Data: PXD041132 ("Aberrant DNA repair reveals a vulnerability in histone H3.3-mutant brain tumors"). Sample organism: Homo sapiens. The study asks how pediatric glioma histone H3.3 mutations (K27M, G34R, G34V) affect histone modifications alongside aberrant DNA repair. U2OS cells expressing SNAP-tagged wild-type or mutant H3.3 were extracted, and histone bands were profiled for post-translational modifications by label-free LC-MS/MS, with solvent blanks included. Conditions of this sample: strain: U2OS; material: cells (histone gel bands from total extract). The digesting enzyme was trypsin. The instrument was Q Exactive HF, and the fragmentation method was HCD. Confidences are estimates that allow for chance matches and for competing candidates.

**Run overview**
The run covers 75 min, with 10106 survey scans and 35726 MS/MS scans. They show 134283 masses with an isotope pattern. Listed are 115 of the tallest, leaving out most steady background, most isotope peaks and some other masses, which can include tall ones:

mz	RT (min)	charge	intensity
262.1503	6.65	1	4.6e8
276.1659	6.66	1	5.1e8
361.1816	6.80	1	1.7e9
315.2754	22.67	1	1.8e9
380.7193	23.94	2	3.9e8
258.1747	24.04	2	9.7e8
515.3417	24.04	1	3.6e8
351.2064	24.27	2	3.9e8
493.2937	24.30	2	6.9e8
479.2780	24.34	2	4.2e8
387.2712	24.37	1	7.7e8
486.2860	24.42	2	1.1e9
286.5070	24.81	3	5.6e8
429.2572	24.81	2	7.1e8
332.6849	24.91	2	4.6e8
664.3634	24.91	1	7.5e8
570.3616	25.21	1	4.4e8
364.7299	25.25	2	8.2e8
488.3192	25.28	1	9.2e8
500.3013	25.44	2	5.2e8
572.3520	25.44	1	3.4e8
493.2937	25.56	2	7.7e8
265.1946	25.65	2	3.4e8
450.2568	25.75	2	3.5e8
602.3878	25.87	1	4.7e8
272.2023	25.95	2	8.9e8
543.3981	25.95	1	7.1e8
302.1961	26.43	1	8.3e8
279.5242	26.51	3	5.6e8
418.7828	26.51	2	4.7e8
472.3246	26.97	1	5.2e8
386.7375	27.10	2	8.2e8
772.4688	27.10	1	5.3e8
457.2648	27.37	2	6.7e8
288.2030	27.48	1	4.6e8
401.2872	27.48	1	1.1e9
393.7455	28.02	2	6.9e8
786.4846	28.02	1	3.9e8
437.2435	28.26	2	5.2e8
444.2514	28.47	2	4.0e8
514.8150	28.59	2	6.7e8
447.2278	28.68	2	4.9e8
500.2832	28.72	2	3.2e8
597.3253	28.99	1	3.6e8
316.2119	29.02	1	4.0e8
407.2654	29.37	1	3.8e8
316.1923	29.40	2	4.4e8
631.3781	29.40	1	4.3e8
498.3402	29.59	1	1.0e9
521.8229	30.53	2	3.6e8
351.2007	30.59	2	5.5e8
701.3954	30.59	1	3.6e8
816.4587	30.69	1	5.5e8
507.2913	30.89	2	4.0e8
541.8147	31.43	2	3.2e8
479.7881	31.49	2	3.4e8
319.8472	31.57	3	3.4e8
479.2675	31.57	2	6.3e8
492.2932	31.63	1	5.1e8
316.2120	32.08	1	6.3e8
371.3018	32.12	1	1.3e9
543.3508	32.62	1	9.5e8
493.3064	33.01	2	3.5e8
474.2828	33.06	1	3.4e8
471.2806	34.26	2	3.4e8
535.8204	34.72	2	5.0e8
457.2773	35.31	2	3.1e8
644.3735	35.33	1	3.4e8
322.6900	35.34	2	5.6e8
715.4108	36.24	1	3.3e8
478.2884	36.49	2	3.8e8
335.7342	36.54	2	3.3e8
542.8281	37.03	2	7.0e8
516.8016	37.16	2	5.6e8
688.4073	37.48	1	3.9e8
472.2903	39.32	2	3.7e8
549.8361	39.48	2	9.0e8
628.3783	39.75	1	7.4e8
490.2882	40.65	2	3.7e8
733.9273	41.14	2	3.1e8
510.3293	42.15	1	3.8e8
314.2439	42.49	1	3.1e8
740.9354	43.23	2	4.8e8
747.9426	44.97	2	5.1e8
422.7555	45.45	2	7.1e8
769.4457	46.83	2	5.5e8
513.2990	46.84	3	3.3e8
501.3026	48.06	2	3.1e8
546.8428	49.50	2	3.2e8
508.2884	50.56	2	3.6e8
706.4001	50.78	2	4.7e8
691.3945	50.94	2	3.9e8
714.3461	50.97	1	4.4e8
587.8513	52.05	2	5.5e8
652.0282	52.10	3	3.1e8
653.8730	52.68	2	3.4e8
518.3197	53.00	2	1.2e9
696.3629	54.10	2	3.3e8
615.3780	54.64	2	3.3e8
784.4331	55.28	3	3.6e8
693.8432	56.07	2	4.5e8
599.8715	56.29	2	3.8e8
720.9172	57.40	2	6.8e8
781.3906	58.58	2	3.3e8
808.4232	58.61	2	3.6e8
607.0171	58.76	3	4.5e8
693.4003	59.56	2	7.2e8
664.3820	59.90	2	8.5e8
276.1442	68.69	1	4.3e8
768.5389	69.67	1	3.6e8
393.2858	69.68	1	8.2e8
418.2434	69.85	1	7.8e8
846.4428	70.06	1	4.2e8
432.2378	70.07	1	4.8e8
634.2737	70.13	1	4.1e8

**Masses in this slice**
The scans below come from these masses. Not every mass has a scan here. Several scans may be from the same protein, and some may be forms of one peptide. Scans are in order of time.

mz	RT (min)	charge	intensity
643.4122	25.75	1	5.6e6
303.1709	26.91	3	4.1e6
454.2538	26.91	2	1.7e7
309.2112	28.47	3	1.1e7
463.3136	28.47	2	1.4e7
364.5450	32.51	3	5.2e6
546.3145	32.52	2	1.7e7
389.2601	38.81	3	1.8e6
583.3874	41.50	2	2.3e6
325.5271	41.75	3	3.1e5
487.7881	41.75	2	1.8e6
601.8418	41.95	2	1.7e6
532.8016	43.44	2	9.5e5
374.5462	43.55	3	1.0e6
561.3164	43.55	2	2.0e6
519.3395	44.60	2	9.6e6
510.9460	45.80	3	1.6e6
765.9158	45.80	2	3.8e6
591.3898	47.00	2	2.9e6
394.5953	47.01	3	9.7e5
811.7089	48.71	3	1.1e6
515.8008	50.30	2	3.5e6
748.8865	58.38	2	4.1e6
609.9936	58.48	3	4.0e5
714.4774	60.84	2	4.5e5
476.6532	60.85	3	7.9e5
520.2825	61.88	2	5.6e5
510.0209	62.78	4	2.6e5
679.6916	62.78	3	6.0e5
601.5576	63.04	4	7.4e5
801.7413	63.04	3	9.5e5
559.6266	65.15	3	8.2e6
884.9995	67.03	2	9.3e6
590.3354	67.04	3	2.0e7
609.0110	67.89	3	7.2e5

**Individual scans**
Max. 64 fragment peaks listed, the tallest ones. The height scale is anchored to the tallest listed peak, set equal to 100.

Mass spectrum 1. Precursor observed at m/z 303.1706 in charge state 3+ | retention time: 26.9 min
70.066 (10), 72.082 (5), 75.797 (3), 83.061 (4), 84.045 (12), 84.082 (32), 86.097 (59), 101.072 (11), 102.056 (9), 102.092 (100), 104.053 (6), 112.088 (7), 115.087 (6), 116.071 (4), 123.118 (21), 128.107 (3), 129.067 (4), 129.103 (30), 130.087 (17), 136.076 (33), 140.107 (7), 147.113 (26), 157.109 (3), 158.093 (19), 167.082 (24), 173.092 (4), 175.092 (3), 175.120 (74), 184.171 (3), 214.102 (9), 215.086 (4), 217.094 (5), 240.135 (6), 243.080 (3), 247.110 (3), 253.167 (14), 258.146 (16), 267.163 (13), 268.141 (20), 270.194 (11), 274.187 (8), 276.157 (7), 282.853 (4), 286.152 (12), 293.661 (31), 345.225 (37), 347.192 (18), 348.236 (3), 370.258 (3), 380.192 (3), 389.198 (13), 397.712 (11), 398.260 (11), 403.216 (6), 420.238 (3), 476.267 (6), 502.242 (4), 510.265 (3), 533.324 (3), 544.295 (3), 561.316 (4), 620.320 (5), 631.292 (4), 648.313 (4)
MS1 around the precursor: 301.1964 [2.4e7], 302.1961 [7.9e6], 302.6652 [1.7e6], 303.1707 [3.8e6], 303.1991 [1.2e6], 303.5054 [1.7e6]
Peaks accounted for:
84.045	immonium E-18
84.082	immonium K-17
86.097	immonium L/I
101.072	immonium Q
102.056	immonium E
112.088	immonium R-17
129.103	y1-18
130.087	y1-17
136.076	immonium Y
147.113	y1
253.167	b2-17
258.146	y2-18
270.194	b2
276.157	y2
347.192	y3
370.258	a3
389.198	y6-17^2+
397.712	y6^2+
533.324	a4
544.295	b4-17
561.316	b4
Best match: LRQYAEK (prob. 0.99)

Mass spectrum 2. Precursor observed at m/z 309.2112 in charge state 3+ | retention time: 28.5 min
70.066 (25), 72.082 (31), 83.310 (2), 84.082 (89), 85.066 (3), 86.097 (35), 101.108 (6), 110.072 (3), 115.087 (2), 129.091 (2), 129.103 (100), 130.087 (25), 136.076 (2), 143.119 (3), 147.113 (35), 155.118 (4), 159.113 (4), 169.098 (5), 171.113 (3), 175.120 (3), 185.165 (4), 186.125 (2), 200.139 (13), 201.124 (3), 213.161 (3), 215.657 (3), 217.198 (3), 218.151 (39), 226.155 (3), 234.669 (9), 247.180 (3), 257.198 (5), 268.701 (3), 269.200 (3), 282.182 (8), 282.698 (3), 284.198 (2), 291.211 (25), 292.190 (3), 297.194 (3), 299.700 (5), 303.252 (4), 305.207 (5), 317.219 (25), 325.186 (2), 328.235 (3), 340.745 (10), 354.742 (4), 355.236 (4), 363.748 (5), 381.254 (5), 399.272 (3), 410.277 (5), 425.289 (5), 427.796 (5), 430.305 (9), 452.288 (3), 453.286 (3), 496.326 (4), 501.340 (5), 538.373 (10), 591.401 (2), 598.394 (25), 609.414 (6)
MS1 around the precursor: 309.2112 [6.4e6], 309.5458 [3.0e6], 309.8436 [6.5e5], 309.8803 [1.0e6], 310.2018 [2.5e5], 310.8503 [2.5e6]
Peaks accounted for:
70.066	immonium P
72.082	immonium V
84.082	immonium K-17
86.097	immonium L/I
101.108	immonium K
129.103	y1-18
130.087	y1-17
143.119	int. VA-28
147.113	y1
159.113	y3^2+
169.098	int. PA
171.113	int. VA
185.165	int. LV-28
200.139	b2
201.124	y2-17
213.161	int. LV
215.657	y4^2+
218.151	y2
226.155	int. KP
257.198	int. KK
282.182	int. PAL
284.198	int. ALV
297.194	int. KPA
299.700	y6^2+
305.207	b6^2+
317.219	y3
328.235	b3
354.742	b7^2+
355.236	y7-17^2+
363.748	y7^2+
381.254	b8-18^2+
410.277	int. KPAL
425.289	b4
427.796	y8^2+
430.305	y4
452.288	int. PALVA
496.326	b5
501.340	y5
591.401	b6-18
598.394	y6
609.414	b6
Best match: AKKPALVAK (prob. 0.99)

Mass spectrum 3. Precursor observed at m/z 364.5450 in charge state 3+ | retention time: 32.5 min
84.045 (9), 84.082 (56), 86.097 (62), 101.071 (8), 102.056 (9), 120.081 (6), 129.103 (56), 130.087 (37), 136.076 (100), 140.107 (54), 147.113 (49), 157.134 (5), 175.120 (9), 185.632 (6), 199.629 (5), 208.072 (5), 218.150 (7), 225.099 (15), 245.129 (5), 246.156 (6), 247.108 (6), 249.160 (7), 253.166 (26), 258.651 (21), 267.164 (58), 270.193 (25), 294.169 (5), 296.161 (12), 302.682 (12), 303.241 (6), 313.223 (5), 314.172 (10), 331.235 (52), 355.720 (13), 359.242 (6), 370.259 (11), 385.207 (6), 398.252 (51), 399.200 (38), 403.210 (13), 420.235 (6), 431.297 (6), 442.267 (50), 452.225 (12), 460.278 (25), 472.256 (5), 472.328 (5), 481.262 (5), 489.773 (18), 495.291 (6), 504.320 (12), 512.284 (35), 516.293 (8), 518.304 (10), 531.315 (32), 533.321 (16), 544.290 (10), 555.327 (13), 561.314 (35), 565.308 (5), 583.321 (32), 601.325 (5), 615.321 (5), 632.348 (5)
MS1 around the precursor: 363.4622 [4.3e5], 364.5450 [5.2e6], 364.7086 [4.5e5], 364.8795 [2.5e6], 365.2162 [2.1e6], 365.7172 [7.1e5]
Compared with scan 1, this peptide measures about 184.12 Da heavier. The peaks in common include scan 1's b2, b4 and y1. Shifted by that mass, divided by the ion's charge: that scan's y2 to 460.278 (y3 here), y3 to 531.315 (y4 here), y6^2+ to 489.773 (y7^2+ here).
Peaks accounted for:
84.045	immonium E-18
84.082	immonium K-17
86.097	immonium L/I
101.071	immonium Q
102.056	immonium E
129.103	y1-18
130.087	y1-17
136.076	immonium Y
147.113	y1
199.629	b3^2+
253.166	b2-17
270.193	b2
296.161	int. EK(+56.03)-18
313.223	y2-18
314.172	int. EK(+56.03)
331.235	y2
370.259	a3
385.207	int. AEK(+56.03)
398.252	b3
403.210	y6-17^2+
442.267	y3-18
460.278	y3
481.262	y7-17^2+
489.773	y7^2+
531.315	y4
533.321	a4
544.290	b4-17
561.314	b4
615.321	b5-17
632.348	b5
Best match: LRQYAEK(+56.03)K (prob. 0.90)

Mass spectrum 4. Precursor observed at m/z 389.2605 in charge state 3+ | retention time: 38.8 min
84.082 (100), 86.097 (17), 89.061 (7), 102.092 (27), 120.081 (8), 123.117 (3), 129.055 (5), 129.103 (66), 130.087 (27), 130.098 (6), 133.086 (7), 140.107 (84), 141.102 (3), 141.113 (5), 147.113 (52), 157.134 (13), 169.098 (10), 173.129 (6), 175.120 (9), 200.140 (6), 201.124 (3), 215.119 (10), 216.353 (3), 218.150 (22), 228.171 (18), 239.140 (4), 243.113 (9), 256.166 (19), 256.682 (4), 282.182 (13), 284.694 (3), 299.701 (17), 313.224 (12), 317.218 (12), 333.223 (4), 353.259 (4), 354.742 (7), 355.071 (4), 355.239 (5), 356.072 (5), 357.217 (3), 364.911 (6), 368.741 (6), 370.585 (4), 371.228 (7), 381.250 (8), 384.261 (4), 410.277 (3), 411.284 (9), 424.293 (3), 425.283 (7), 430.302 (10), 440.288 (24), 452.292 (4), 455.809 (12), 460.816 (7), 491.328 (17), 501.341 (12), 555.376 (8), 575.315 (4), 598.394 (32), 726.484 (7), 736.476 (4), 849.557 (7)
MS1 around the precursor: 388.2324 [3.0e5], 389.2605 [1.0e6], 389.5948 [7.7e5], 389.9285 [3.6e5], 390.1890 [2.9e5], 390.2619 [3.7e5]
Compared with scan 2, this peptide measures about 240.15 Da heavier. Shared peaks include that scan's y1, y2, y3, y4, y5, y6 and y6^2+. Shifted by that mass, divided by the ion's charge: that scan's b2 to 440.288 (b3 here), b5 to 736.476 (b6 here), b6 to 849.557 (b7 here), b6^2+ to 425.283 (b7^2+ here).
Peaks accounted for:
84.082	immonium K-17
86.097	immonium L/I
129.103	y1-18
130.087	y1-17
141.102	int. PA-28
147.113	y1
157.134	a1
169.098	int. PA
200.140	y2-18
201.124	y2-17
218.150	y2
228.171	a2
239.140	b2-17
256.166	b2
282.182	int. PAL
284.694	b4^2+
299.701	y6^2+
313.224	int. K(+56.03)K
317.218	y3
333.223	b5^2+
355.239	y7-17^2+
368.741	b6^2+
381.250	int. PALV
384.261	int. AK(+56.03)K
410.277	int. K(+56.03)KP
425.283	b7^2+
430.302	y4
440.288	b3
455.809	y8^2+
491.328	y9^2+
501.341	y5
598.394	y6
726.484	y7
736.476	b6
849.557	b7
Best match: (+56.03)-KAK(+56.03)KPALVAK (prob. 0.65); alternatively K(+56.03)AK(+56.03)KPALVAK (prob. 0.20); alternatively something unlisted (prob. 0.15)
The peaks do not settle the modification site.

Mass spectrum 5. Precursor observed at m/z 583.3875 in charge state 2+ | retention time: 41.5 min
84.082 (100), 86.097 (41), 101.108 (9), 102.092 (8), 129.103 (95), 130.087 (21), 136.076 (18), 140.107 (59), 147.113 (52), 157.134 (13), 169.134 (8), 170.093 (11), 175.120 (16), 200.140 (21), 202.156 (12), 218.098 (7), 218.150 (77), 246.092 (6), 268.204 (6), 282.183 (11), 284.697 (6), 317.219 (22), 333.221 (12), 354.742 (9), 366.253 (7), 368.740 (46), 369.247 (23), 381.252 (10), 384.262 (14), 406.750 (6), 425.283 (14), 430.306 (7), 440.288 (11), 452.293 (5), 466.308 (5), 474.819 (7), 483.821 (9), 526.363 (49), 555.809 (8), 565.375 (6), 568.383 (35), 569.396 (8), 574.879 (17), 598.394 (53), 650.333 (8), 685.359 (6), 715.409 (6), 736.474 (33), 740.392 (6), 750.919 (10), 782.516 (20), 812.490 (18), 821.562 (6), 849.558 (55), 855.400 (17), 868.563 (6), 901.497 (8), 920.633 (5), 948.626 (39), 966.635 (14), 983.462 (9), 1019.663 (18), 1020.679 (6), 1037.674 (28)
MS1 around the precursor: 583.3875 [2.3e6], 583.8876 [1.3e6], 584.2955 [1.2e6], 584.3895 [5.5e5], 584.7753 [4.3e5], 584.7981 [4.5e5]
Compared with scan 2, the neutral mass is about 240.15 Da heavier. The peaks in common include that scan's y1, y2, y3, y4 and y6. Shifted by that mass, divided by the ion's charge: scan 2's b3 to 568.383 (b4 here), b5 to 736.474 (b6 here), b6 to 849.558 (b7 here), b6^2+ to 425.283 (b7^2+ here), b7^2+ to 474.819 (b8^2+ here).
Peaks accounted for:
84.082	immonium K-17
86.097	immonium L/I
101.108	a1
129.103	y1-18
130.087	y1-17
147.113	y1
200.140	b2
218.150	y2
282.183	int. K(+56.03)P
317.219	y3
333.221	b5^2+
366.253	b3-18
368.740	b6^2+
381.252	int. PALV
384.262	b3
425.283	b7^2+
430.306	y4
440.288	int. AK(+56.03)K(+56.03)
466.308	b8-17^2+
474.819	b8^2+
483.821	y8^2+
568.383	b4
574.879	precursor-17^2+
598.394	y6
736.474	b6
782.516	y7
821.562	a7
849.558	b7
920.633	a8
948.626	b8
966.635	y8
1019.663	b9
1037.674	y9
Best match: KAK(+56.03)K(+56.03)PALVAK (prob. 0.90)

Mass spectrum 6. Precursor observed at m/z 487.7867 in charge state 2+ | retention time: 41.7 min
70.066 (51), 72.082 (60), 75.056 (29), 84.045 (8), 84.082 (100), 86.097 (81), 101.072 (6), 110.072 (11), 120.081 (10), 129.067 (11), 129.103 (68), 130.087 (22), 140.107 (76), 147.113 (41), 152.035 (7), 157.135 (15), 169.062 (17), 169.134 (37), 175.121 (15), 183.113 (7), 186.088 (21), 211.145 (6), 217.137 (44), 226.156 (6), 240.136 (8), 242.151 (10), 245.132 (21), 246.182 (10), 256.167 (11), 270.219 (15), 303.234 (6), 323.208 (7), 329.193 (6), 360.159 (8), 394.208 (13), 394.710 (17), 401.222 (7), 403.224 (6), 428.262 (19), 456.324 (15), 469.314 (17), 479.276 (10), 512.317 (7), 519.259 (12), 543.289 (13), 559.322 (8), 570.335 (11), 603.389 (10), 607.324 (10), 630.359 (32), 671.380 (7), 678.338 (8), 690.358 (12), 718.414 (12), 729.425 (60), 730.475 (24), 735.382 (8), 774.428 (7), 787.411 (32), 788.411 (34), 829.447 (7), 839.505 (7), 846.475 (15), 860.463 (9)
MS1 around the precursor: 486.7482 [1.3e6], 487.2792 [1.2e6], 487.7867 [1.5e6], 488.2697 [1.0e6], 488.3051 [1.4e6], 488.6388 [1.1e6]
Peaks accounted for:
70.066	immonium P
72.082	immonium V
84.045	immonium Q-17
84.082	immonium K-17
86.097	immonium L/I
101.072	immonium Q
120.081	immonium F
129.103	y1-18
130.087	y1-17
147.113	y1
240.136	b2-17
246.182	y2
360.159	int. DFP
456.324	y4
479.276	precursor-17^2+
519.259	b4
603.389	y5
718.414	y6
829.447	y7-17
846.475	y7
Best match: KQDFPLVK (prob. 0.99)

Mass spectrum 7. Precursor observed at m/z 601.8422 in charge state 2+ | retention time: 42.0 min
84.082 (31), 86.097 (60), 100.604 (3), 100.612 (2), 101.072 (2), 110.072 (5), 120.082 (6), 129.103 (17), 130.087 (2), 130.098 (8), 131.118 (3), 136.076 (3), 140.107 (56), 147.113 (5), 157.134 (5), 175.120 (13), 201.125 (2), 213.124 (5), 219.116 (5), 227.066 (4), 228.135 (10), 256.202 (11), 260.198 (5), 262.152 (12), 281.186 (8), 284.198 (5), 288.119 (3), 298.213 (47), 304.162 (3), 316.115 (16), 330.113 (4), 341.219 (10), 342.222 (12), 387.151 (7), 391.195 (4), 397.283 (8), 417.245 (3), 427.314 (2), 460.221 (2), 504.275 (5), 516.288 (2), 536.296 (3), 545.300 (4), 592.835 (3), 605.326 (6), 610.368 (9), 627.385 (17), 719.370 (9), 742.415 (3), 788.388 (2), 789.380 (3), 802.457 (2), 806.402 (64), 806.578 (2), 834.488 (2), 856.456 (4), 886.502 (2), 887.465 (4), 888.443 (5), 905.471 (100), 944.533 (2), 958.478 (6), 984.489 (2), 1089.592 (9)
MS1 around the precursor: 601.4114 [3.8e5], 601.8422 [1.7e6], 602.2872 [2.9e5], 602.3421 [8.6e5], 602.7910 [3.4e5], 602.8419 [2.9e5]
Peaks accounted for:
86.097	immonium L/I
175.120	y1
256.202	int. K(+56.03)V-28
262.152	y2
281.186	b2-17
284.198	int. K(+56.03)V
298.213	b2
391.195	y3
397.283	b3
504.275	y4
536.296	y9-18^2+
545.300	y9^2+
592.835	precursor-18^2+
605.326	y5
719.370	y6
788.388	y7-18
789.380	y7-17
806.402	y7
887.465	y8-18
888.443	y8-17
905.471	y8
1089.592	y9
Best match: IK(+56.03)VSNTLESR (prob. 0.90)

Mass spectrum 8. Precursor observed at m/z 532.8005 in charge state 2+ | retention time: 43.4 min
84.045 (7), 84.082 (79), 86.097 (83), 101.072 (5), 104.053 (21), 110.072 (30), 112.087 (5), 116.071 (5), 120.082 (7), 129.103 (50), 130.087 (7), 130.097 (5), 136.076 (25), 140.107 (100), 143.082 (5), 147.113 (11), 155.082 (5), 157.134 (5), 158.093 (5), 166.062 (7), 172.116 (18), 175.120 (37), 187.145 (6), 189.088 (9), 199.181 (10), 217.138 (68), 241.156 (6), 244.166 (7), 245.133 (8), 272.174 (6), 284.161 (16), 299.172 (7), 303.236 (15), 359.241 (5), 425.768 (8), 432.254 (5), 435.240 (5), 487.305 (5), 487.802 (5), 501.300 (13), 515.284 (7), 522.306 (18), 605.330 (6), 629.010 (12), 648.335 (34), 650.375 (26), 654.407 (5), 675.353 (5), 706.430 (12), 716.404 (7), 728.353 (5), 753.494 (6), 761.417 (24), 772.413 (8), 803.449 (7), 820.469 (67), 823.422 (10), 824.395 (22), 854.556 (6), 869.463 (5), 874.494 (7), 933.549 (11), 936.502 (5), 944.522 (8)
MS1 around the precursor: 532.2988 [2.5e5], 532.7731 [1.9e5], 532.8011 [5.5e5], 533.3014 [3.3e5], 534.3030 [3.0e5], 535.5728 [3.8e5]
Peaks accounted for:
86.097	immonium L/I
104.053	immonium M
112.087	immonium R-17
136.076	immonium Y
158.093	y1-17
175.120	y1
217.138	a2
245.133	b2
359.241	y2
522.306	y3
706.430	y4
803.449	y5-17
820.469	y5
933.549	y6
Best match: MINK(+56.03)YK(+56.03)R (prob. 0.90)

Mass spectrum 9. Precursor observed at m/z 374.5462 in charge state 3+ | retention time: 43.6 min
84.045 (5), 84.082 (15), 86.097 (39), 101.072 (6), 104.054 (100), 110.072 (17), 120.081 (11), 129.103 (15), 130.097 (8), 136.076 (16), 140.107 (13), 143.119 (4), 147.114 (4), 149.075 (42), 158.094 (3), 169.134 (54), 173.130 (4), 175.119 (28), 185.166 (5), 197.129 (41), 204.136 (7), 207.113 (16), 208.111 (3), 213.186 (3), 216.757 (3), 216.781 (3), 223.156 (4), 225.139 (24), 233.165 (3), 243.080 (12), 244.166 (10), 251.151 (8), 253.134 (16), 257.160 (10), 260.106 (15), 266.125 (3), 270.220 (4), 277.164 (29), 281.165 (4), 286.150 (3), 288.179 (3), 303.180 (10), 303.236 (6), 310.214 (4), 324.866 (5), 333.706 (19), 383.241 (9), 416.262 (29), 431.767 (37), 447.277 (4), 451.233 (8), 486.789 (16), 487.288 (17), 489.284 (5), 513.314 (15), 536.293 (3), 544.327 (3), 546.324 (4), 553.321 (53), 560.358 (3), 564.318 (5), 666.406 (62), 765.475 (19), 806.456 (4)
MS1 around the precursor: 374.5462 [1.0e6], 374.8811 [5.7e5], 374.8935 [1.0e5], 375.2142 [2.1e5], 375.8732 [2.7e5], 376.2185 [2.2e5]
Peaks accounted for:
84.045	immonium Q-17
86.097	immonium L/I
101.072	immonium Q
104.054	immonium M
110.072	immonium H
158.094	y1-17
169.134	int. PV-28
175.119	y1
197.129	int. PV
223.156	int. IH-28
243.080	b2-17
251.151	int. IH
260.106	b2
277.164	y4^2+
286.150	y2-17
288.179	y7^3+
303.180	y2
310.214	int. PVI
333.706	y5^2+
383.241	y6^2+
416.262	y3
431.767	y7^2+
487.288	y8-17^2+
536.293	y4-17
553.321	y4
560.358	int. PVIHL
666.406	y5
765.475	y6
Best match: MQPVIHLQR (prob. 0.99)

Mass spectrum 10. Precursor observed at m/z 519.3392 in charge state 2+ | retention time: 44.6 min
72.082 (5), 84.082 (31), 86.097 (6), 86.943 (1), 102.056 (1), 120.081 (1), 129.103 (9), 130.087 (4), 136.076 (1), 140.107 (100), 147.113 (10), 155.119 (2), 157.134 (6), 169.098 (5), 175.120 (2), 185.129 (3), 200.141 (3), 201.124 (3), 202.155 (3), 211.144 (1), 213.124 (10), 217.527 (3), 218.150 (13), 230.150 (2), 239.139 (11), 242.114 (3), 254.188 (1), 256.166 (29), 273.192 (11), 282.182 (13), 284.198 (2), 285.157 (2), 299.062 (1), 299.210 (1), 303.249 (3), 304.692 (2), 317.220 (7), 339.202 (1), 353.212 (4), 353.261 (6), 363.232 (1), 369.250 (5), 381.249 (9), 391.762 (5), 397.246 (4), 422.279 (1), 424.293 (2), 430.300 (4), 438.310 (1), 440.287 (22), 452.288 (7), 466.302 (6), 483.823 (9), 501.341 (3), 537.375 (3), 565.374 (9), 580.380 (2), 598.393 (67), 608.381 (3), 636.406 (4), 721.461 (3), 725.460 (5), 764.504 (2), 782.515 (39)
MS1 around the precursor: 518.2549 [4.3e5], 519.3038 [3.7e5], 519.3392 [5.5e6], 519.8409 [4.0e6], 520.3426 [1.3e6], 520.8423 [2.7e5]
Against scan 2, this peptide measures about 112.05 Da heavier. Shared peaks include that scan's y1, y2, y3, y4, y5 and y6. Shifted by that mass, divided by the ion's charge: scan 2's b3 to 440.287, b5 to 608.381, b6 to 721.461, y8^2+ to 483.823.
Peaks accounted for:
72.082	immonium V
84.082	immonium K-17
86.097	immonium L/I
129.103	y1-18
130.087	y1-17
147.113	y1
157.134	int. AL-28
169.098	int. PA
185.129	int. AL
200.141	y2-18
201.124	y2-17
218.150	y2
239.139	b2-17
254.188	int. K(+56.03)P-28
256.166	b2
282.182	int. K(+56.03)P
284.198	int. ALV
299.210	y3-18
304.692	b5^2+
317.220	y3
369.250	int. K(+56.03)K(+56.03)
381.249	int. PALV
391.762	y7^2+
422.279	b3-18
430.300	y4
440.287	b3
452.288	int. PALVA
466.302	int. K(+56.03)K(+56.03)P
483.823	y8^2+
501.341	y5
580.380	a5
598.393	y6
608.381	b5
721.461	b6
782.515	y7
Best match: AK(+56.03)K(+56.03)PALVAK (prob. 0.90)

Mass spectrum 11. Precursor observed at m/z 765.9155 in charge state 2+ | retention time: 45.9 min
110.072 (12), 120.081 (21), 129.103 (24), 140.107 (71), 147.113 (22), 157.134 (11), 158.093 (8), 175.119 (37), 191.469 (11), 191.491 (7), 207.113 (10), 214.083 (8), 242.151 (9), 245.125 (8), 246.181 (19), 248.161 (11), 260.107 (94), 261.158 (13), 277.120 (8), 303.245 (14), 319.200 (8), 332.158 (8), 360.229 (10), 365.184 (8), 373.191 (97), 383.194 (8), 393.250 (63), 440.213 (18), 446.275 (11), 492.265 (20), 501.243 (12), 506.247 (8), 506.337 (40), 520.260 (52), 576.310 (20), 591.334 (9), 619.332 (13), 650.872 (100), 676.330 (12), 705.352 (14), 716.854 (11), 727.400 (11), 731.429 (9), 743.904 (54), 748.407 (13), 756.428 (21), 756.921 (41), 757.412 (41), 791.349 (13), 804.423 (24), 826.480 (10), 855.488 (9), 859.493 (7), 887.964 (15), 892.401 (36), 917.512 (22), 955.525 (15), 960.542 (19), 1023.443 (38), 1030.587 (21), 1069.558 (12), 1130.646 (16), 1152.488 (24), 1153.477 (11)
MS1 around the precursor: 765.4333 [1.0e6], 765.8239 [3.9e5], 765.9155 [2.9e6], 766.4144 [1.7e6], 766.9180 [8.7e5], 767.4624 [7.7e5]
Peaks accounted for:
158.093	y1-17
175.119	y1
245.125	y2-17
332.158	y3-17
501.243	b4
576.310	y5
650.872	y11^2+
705.352	y6
756.921	precursor-18^2+
757.412	precursor-17^2+
804.423	y7
826.480	b7
917.512	y8
955.525	b8
1030.587	y9
1069.558	b9
Best match: TENRLIVENLSSR (prob. 0.99)

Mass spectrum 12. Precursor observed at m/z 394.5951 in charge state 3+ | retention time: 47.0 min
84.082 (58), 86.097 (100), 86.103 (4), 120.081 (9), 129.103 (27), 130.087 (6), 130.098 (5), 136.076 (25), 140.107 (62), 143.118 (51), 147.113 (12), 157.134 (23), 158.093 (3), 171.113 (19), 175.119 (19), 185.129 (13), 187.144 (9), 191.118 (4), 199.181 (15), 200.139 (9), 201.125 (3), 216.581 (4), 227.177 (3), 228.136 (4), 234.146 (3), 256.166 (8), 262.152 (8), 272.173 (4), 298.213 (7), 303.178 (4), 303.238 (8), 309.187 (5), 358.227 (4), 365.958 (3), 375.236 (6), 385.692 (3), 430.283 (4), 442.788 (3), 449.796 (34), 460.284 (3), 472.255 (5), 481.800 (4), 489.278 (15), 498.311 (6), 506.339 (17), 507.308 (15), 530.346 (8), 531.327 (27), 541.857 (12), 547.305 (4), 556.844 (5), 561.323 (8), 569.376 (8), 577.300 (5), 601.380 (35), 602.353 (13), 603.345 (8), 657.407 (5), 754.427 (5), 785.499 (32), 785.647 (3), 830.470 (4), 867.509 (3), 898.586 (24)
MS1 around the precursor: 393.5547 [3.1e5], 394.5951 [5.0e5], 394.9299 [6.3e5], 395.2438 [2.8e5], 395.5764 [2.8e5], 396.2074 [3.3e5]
Peaks accounted for:
84.082	immonium K-17
86.097	immonium L/I
129.103	y1-18
130.087	y1-17
143.118	a2
147.113	y1
157.134	int. AI-28
171.113	b2
185.129	int. AI
199.181	int. IL-28
200.139	y3-17^2+
227.177	int. IL
228.136	int. NL
256.166	int. K(+56.03)A
298.213	int. LK(+56.03)
375.236	b7-17^2+
449.796	y7^2+
506.339	y8^2+
530.346	y4
541.857	y9^2+
601.380	y5
785.499	y6
898.586	y7
Best match: VAILK(+56.03)ANLRK (prob. 0.90)

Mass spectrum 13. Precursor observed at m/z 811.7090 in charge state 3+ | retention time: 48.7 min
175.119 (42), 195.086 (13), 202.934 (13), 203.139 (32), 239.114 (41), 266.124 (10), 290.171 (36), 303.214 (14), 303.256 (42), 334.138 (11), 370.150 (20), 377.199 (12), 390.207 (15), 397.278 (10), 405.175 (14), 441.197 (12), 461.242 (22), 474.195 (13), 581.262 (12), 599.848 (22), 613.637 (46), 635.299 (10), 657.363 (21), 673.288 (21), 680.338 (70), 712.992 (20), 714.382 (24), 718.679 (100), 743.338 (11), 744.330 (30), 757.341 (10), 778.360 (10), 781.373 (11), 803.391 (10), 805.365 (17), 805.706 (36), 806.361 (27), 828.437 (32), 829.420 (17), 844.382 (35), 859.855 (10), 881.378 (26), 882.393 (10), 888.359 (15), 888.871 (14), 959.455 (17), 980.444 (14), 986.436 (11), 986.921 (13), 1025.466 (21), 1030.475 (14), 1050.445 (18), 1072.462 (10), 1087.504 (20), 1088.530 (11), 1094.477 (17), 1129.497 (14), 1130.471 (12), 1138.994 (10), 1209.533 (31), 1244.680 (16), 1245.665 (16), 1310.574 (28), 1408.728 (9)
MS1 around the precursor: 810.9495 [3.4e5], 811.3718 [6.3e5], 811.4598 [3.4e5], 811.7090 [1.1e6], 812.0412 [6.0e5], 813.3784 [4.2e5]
Peaks accounted for:
175.119	y1
390.207	y4
461.242	y5
657.363	y7
673.288	b10^2+
714.382	y8
805.365	precursor-18^3+
805.706	precursor-17^3+
828.437	y9
859.855	b13^2+
888.359	b14^2+
959.455	y10
986.436	b16^2+
1050.445	b18^2+
1087.504	y11
1129.497	b20^2+
Best match: YDDAERRFYEQMNGPVAGASR via the M+1 peak (prob. 0.90)

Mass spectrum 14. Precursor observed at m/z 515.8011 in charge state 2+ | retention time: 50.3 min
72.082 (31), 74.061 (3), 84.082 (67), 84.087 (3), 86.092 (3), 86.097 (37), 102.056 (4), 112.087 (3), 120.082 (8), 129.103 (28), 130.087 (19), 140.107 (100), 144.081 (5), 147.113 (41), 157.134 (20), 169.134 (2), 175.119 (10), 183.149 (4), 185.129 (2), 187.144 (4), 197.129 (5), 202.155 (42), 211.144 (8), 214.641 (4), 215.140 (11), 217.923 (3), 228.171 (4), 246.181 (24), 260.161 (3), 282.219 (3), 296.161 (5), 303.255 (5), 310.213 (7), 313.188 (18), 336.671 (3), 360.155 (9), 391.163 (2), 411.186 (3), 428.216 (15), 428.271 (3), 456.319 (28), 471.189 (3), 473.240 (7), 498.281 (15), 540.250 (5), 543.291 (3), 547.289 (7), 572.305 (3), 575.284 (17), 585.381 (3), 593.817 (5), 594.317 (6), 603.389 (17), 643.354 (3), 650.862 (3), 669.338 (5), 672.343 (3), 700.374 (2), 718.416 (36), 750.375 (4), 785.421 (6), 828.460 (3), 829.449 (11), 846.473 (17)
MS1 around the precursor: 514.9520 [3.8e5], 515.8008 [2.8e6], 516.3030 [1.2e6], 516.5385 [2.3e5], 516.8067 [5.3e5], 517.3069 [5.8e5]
Against scan 6, this peptide measures about 56.03 Da heavier. Recurring here: scan 6's y1, y2, y4, y5, y6 and y7. Moved by the same mass: scan 6's b4 to 575.284.
Peaks accounted for:
72.082	immonium V
84.082	immonium K-17
86.097	immonium L/I
120.082	immonium F
129.103	y1-18
130.087	y1-17
147.113	y1
157.134	a1
183.149	int. PL-28
211.144	int. PL
228.171	y2-18
246.181	y2
296.161	b2-17
310.213	int. PLV
313.188	b2
336.671	b5^2+
360.155	int. DFP
391.163	int. QDF
411.186	b3-17
428.216	b3
456.319	y4
473.240	int. DFPL
547.289	a4
575.284	b4
603.389	y5
672.343	b5
718.416	y6
785.421	b6
828.460	y7-18
829.449	y7-17
846.473	y7
Best match: K(+56.03)QDFPLVK (prob. 0.60); alternatively (+56.03)-KQDFPLVK (prob. 0.30)
The peaks do not settle the modification site.

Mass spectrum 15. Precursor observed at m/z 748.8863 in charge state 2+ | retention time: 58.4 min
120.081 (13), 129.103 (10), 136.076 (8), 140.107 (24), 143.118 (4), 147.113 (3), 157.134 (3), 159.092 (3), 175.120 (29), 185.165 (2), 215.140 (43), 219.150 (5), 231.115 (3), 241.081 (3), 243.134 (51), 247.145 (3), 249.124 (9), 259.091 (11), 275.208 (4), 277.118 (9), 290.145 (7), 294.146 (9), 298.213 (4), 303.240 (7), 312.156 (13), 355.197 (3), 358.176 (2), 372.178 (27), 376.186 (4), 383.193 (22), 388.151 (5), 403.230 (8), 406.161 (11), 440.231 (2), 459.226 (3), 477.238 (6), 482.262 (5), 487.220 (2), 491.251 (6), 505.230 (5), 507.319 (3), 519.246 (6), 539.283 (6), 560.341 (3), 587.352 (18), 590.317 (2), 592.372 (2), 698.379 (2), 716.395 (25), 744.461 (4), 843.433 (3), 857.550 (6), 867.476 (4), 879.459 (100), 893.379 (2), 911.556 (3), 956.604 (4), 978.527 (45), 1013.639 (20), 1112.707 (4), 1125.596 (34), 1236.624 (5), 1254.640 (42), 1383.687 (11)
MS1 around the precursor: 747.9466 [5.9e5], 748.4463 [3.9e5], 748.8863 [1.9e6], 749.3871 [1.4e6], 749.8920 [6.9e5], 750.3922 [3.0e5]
Peaks accounted for:
120.081	immonium F
136.076	immonium Y
175.120	y1
215.140	a2
219.150	int. FV-28
241.081	int. EE-18
243.134	b2
247.145	int. FV
249.124	int. EF-28
259.091	int. EE
277.118	int. EF
290.145	y2
298.213	int. K(+56.03)L
358.176	int. EFV-18
372.178	b3
376.186	int. EFV
388.151	int. EEF-18
403.230	y3
406.161	int. EEF
440.231	y6^2+
459.226	int. YEK(+56.03)-18
477.238	int. YEK(+56.03)
491.251	a4
505.230	int. EEFV
519.246	b4
587.352	y4
590.317	int. YEK(+56.03)L
698.379	y5-18
716.395	y5
879.459	y6
978.527	y7
1125.596	y8
1236.624	y9-18
1254.640	y9
1383.687	y10
Best match: IEEFVYEK(+56.03)LDR (prob. 0.90)

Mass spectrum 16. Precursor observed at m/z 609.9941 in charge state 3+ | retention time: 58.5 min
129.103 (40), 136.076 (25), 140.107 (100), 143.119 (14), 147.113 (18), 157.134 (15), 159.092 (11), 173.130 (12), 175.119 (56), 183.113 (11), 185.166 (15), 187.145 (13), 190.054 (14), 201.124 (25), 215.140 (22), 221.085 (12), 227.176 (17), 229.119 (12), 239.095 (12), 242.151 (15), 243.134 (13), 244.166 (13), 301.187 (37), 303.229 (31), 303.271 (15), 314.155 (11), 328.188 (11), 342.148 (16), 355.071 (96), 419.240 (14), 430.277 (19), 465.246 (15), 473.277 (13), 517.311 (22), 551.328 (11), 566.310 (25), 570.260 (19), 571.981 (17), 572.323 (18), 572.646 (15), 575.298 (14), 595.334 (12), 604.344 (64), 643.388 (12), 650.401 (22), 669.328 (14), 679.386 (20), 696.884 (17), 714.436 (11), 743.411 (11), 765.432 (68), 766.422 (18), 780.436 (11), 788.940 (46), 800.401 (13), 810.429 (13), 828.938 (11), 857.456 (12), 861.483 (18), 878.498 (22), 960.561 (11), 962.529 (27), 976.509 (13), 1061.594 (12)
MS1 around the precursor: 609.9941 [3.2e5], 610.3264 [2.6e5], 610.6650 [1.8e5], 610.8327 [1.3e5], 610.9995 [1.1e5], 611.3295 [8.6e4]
Peaks accounted for:
175.119	y1
419.240	y3
566.310	y4
571.981	y13^3+
575.298	b10^2+
679.386	y5
696.884	y11^2+
780.436	y12-17^2+
788.940	y12^2+
800.401	b7-18
810.429	y6
857.456	y13^2+
Best match: GGHK(+56.03)ERPTVMLFPFR (prob. 0.90)

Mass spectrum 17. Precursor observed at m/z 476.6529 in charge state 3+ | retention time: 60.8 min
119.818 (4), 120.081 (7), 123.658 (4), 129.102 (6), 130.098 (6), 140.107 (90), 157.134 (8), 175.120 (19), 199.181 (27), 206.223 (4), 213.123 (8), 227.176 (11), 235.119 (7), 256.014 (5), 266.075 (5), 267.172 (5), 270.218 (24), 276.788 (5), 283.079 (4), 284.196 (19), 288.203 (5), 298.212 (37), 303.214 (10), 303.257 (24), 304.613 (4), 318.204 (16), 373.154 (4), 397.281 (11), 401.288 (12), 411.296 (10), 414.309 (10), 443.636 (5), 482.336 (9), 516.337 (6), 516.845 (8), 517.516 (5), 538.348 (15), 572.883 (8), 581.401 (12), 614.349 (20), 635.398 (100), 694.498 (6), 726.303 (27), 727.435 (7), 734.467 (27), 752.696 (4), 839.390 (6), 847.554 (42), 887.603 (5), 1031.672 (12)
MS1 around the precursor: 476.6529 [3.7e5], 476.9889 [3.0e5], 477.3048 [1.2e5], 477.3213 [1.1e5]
Peaks accounted for:
175.120	y1
199.181	int. LL-28
227.176	int. LL
235.119	int. PH
267.172	b2-17
270.218	int. K(+56.03)L-28
284.196	b2
288.203	y2
298.212	int. K(+56.03)L
318.204	y5^2+
397.281	b3
401.288	y3
411.296	int. LK(+56.03)I
482.336	int. K(+56.03)LK(+56.03)
516.337	y8^2+
538.348	y4
572.883	y9^2+
581.401	b4
635.398	y5
734.467	y6
847.554	y7
1031.672	y8
Best match: VK(+56.03)LK(+56.03)IVPHLLR (prob. 0.85); alternatively something unlisted (prob. 0.15)

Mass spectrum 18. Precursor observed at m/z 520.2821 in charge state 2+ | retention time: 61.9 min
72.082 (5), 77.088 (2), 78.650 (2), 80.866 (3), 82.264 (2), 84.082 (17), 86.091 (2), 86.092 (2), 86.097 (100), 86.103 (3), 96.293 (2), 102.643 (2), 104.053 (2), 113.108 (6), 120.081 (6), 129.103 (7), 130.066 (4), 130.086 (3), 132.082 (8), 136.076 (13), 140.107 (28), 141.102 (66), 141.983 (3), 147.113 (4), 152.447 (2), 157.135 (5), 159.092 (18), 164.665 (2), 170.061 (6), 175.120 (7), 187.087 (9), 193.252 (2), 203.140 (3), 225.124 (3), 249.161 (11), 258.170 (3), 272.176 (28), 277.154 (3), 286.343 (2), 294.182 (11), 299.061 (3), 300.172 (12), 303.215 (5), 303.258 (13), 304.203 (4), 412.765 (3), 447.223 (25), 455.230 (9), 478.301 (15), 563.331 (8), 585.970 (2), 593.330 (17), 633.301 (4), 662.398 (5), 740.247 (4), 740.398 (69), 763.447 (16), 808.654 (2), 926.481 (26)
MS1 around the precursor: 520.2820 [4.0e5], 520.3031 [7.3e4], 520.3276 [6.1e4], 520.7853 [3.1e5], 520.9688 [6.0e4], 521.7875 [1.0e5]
Peaks accounted for:
84.082	immonium K-17
86.097	immonium L/I
120.081	immonium F
129.103	y1-18
130.086	y1-17
147.113	y1
159.092	immonium W
272.176	a2
277.154	y2-17
294.182	y2
300.172	b2
447.223	int. FDK(+56.03)
455.230	y6-17^2+
478.301	y3
593.330	y4
633.301	int. WFDK(+56.03)
740.398	y5
926.481	y6
Best match: IWFDK(+56.03)FK (prob. 0.90)

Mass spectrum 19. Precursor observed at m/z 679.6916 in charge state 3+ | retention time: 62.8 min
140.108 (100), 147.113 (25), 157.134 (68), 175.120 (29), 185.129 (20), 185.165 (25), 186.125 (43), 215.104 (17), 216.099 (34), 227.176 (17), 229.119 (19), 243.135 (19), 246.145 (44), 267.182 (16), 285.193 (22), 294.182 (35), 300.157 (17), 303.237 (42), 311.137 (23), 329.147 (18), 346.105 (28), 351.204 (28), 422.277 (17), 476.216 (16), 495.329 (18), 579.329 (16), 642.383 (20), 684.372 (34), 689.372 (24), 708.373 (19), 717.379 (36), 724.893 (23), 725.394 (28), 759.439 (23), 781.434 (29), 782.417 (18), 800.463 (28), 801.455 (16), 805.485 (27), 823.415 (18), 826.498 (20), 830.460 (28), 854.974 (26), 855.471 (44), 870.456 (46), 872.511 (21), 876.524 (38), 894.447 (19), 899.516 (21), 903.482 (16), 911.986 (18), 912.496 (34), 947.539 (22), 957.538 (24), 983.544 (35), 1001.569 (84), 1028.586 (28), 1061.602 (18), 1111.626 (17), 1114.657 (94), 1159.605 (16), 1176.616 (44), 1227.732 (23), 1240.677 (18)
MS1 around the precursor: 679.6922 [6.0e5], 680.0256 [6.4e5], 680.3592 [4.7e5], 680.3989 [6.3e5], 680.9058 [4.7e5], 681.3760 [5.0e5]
Peaks accounted for:
147.113	y1
215.104	b2
294.182	y2
311.137	b3-18
329.147	b3
422.277	y3
476.216	b4
684.372	y5
689.372	y10^2+
724.893	y11^2+
725.394	y11^2+ isotope
781.434	y12^2+
854.974	y13^2+
855.471	y13^2+ isotope
870.456	y6
903.482	y14-17^2+
911.986	y14^2+
983.544	y7
1111.626	y8
1240.677	y9
Best match: (+42.01)-ATNFLAHEKIWFDKFK (prob. 0.99)

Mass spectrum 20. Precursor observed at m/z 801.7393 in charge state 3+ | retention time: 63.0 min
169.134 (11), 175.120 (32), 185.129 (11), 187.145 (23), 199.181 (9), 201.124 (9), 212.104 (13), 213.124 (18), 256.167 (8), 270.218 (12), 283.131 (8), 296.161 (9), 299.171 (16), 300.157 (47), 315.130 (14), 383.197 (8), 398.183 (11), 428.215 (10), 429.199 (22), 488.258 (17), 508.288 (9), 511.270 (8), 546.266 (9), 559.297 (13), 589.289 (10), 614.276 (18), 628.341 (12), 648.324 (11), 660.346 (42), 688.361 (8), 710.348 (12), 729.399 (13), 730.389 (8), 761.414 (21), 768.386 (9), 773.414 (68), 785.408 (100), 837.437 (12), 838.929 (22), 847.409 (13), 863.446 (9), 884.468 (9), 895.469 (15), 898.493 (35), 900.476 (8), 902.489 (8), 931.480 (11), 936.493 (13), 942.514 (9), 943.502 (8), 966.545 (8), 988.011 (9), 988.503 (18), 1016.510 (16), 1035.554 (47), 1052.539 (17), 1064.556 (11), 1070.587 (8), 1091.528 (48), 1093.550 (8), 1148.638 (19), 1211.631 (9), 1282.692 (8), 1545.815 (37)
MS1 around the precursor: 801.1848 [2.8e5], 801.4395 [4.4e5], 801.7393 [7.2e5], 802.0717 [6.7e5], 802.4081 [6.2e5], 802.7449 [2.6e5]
Peaks accounted for:
175.120	y1
185.129	int. AL
212.104	int. PN
283.131	b2-17
299.171	int. NAL
300.157	b2
315.130	int. ENA
398.183	int. PNW
428.215	int. K(+56.03)EN
429.199	b3
511.270	int. PNWL
589.289	y5
614.276	b5
648.324	int. PNWLH
688.361	y6
710.348	b6-17
761.414	int. PNWLHL
768.386	y7-17
773.414	y13^2+
785.408	y7
838.929	y14^2+
895.469	y15^2+
898.493	y8
936.493	b16^2+
988.011	y17^2+
1035.554	y9
1052.539	y18^2+
1148.638	y10
1545.815	y13
Best match: DK(+56.03)ENALMPNWLHLPVGYHGR (prob. 0.90)

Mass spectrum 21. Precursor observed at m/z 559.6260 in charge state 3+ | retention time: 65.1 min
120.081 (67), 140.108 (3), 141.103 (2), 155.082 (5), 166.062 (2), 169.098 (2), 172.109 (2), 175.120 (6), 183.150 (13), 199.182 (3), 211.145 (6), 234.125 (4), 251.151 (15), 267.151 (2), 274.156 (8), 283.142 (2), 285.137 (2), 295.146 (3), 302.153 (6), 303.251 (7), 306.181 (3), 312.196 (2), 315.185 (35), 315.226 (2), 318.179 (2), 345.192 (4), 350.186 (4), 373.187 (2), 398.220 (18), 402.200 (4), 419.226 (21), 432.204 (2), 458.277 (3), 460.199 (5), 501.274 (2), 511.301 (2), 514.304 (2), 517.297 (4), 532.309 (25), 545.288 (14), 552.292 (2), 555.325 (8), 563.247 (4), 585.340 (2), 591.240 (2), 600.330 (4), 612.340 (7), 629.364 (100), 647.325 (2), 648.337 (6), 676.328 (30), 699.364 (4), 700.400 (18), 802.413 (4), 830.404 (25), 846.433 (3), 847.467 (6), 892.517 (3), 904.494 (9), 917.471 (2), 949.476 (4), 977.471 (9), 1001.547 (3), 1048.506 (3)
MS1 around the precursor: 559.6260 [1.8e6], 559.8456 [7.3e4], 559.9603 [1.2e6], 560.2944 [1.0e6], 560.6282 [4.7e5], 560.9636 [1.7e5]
Peaks accounted for: none made
Best match: no confident match

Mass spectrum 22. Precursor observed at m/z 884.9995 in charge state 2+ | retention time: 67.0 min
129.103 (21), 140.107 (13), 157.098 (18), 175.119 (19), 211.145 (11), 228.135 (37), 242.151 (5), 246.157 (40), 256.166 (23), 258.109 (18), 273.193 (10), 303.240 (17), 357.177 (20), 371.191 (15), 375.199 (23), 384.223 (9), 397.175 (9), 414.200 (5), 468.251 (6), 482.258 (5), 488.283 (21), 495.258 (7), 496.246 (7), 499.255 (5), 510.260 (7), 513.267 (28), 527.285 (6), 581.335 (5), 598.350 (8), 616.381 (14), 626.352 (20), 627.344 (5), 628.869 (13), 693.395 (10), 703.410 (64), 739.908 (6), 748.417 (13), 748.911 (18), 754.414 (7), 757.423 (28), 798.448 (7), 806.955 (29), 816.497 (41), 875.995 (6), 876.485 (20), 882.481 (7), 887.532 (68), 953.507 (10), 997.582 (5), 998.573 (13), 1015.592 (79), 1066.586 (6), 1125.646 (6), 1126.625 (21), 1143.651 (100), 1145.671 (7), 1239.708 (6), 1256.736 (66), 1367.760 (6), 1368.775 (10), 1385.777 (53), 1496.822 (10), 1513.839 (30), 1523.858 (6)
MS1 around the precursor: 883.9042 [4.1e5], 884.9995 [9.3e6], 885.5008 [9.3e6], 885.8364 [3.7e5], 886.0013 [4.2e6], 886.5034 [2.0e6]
Peaks accounted for:
129.103	a2
157.098	b2
175.119	y1
228.135	int. VQ
242.151	int. LQ
246.157	y2
256.166	b3
258.109	int. QE
357.177	int. VQE
371.191	int. QEL
375.199	y3
384.223	b4
488.283	y4
495.258	b5-18
496.246	b5-17
499.255	int. QELQ
513.267	b5
616.381	y5
626.352	b6
628.869	y11^2+
693.395	y12^2+
703.410	y6
748.417	y13-18^2+
748.911	y13-17^2+
754.414	b7
757.423	y13^2+
798.448	y14-17^2+
806.955	y14^2+
816.497	y7
875.995	precursor-18^2+
876.485	precursor-17^2+
887.532	y8
953.507	b9
997.582	y9-18
998.573	y9-17
1015.592	y9
1066.586	b10
1125.646	y10-18
1126.625	y10-17
1143.651	y10
1239.708	y11-17
1256.736	y11
1367.760	y12-18
1368.775	y12-18 isotope
1385.777	y12
1496.822	y13-17
1513.839	y13
1523.858	b14
Best match: GVVQELQQAISKLEAR (prob. 0.99)

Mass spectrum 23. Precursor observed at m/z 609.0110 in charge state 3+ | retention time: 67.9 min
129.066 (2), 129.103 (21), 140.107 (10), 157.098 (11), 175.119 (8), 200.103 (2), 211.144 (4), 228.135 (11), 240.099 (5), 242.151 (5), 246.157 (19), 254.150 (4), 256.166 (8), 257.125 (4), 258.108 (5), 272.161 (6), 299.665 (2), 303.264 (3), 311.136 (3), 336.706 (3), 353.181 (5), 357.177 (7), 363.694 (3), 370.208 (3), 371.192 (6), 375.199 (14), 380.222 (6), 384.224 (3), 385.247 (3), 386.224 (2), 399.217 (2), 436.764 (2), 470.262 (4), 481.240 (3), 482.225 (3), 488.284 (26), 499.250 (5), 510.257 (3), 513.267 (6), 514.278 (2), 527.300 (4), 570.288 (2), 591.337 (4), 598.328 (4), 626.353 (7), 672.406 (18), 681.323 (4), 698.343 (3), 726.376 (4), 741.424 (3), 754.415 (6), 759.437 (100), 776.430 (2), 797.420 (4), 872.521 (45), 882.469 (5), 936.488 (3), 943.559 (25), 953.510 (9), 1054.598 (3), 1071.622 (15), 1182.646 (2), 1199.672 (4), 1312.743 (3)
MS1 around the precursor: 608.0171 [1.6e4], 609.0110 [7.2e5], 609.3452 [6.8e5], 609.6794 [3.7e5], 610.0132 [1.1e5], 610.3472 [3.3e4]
Against scan 22, this peptide measures about 56.03 Da heavier. The peaks in common include scan 22's b5, b6, b7, b9, y1, y2, y3 and y4. Moved by the same mass: that scan's y5 to 672.406, y6 to 759.437, y7 to 872.521, y8 to 943.559, y9 to 1071.622.
Peaks accounted for:
129.103	a2
157.098	b2
175.119	y1
200.103	int. QA
228.135	int. VQ
240.099	int. QE-18
242.151	int. LQ
246.157	y2
254.150	int. SK(+56.03)-18
256.166	b3
257.125	int. QQ
258.108	int. QE
272.161	int. SK(+56.03)
336.706	y5^2+
353.181	int. QEL-18
357.177	int. VQE
370.208	int. LQQ
371.192	int. QEL
375.199	y3
380.222	y6^2+
384.224	b4
385.247	int. ISK(+56.03)
436.764	y7^2+
470.262	int. VQEL
488.284	y4
499.250	int. QELQ
513.267	b5
591.337	y10-18^2+
626.353	b6
672.406	y5
741.424	y6-18
754.415	b7
759.437	y6
776.430	y13-18^2+
872.521	y7
882.469	b8
936.488	b9-17
943.559	y8
953.510	b9
1054.598	y9-17
1071.622	y9
1182.646	y10-17
1199.672	y10
Best match: GVVQELQQAISK(+56.03)LEAR (prob. 0.90)

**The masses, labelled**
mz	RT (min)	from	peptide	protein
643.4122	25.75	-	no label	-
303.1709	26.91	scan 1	LRQYAEK	EEF1D
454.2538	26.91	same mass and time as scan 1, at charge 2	LRQYAEK	EEF1D
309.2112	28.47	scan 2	AKKPALVAK	EEF1D (or a close relative)
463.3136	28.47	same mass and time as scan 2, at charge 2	AKKPALVAK	EEF1D (or a close relative)
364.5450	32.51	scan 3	LRQYAEK(+56.03)K	EEF1D
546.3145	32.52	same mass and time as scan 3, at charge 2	LRQYAEK(+56.03)K	EEF1D
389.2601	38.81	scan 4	(+56.03)-KAK(+56.03)KPALVAK (site uncertain)	EEF1D (or a close relative)
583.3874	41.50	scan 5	KAK(+56.03)K(+56.03)PALVAK	EEF1D (or a close relative)
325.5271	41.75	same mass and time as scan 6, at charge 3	KQDFPLVK	ATP6V1E1
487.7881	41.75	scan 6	KQDFPLVK	ATP6V1E1
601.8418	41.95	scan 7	IK(+56.03)VSNTLESR	ATP6V1E1 (or a close relative)
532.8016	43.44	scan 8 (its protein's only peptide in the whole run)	MINK(+56.03)YK(+56.03)R	CLPTM1 (rests on one peptide)
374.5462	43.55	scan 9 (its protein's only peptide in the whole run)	MQPVIHLQR	NSL1 (rests on one peptide)
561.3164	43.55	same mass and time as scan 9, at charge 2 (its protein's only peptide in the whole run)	MQPVIHLQR	NSL1 (rests on one peptide)
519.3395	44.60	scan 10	AK(+56.03)K(+56.03)PALVAK	EEF1D (or a close relative)
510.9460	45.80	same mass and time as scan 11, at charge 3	TENRLIVENLSSR	SRSF5
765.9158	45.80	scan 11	TENRLIVENLSSR	SRSF5
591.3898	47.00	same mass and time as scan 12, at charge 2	VAILK(+56.03)ANLRK	VCP
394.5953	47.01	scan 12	VAILK(+56.03)ANLRK	VCP
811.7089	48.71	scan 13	YDDAERRFYEQMNGPVAGASR via the M+1 peak	EEF1D
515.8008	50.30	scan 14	K(+56.03)QDFPLVK (site uncertain)	ATP6V1E1
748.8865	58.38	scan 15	IEEFVYEK(+56.03)LDR	SH3GLB1
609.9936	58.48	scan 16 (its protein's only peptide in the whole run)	GGHK(+56.03)ERPTVMLFPFR	TINF2 (rests on one peptide)
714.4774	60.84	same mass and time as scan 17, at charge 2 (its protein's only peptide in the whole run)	VK(+56.03)LK(+56.03)IVPHLLR	ECPAS (rests on one peptide)
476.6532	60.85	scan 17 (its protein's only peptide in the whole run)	VK(+56.03)LK(+56.03)IVPHLLR	ECPAS (rests on one peptide)
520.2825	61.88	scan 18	IWFDK(+56.03)FK	EEF1D
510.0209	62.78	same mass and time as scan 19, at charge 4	(+42.01)-ATNFLAHEKIWFDKFK	EEF1D
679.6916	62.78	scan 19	(+42.01)-ATNFLAHEKIWFDKFK	EEF1D
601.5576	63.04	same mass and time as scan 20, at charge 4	DK(+56.03)ENALMPNWLHLPVGYHGR	FAH
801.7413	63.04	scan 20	DK(+56.03)ENALMPNWLHLPVGYHGR	FAH
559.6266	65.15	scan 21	no label	-
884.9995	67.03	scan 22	GVVQELQQAISKLEAR	EEF1D
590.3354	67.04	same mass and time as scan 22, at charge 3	GVVQELQQAISKLEAR	EEF1D
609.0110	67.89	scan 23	GVVQELQQAISK(+56.03)LEAR	EEF1D

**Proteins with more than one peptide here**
- Scans 1, 2, 3, 4, 5, 10, 13, 18, 19, 22 and 23: 8 peptides of Elongation factor 1-delta (EEF1D, P29692). These scans cover residues 2-38, 96-111 and 179-195 of its 281 residues. 2 of the peptides could also come from a close relative.
- Scans 6, 7 and 14: 2 peptides of V-type proton ATPase subunit E 1 (ATP6V1E1, P36543). These scans cover residues 138-145 and 190-199 of its 226 residues. 1 of the peptides could also come from a close relative.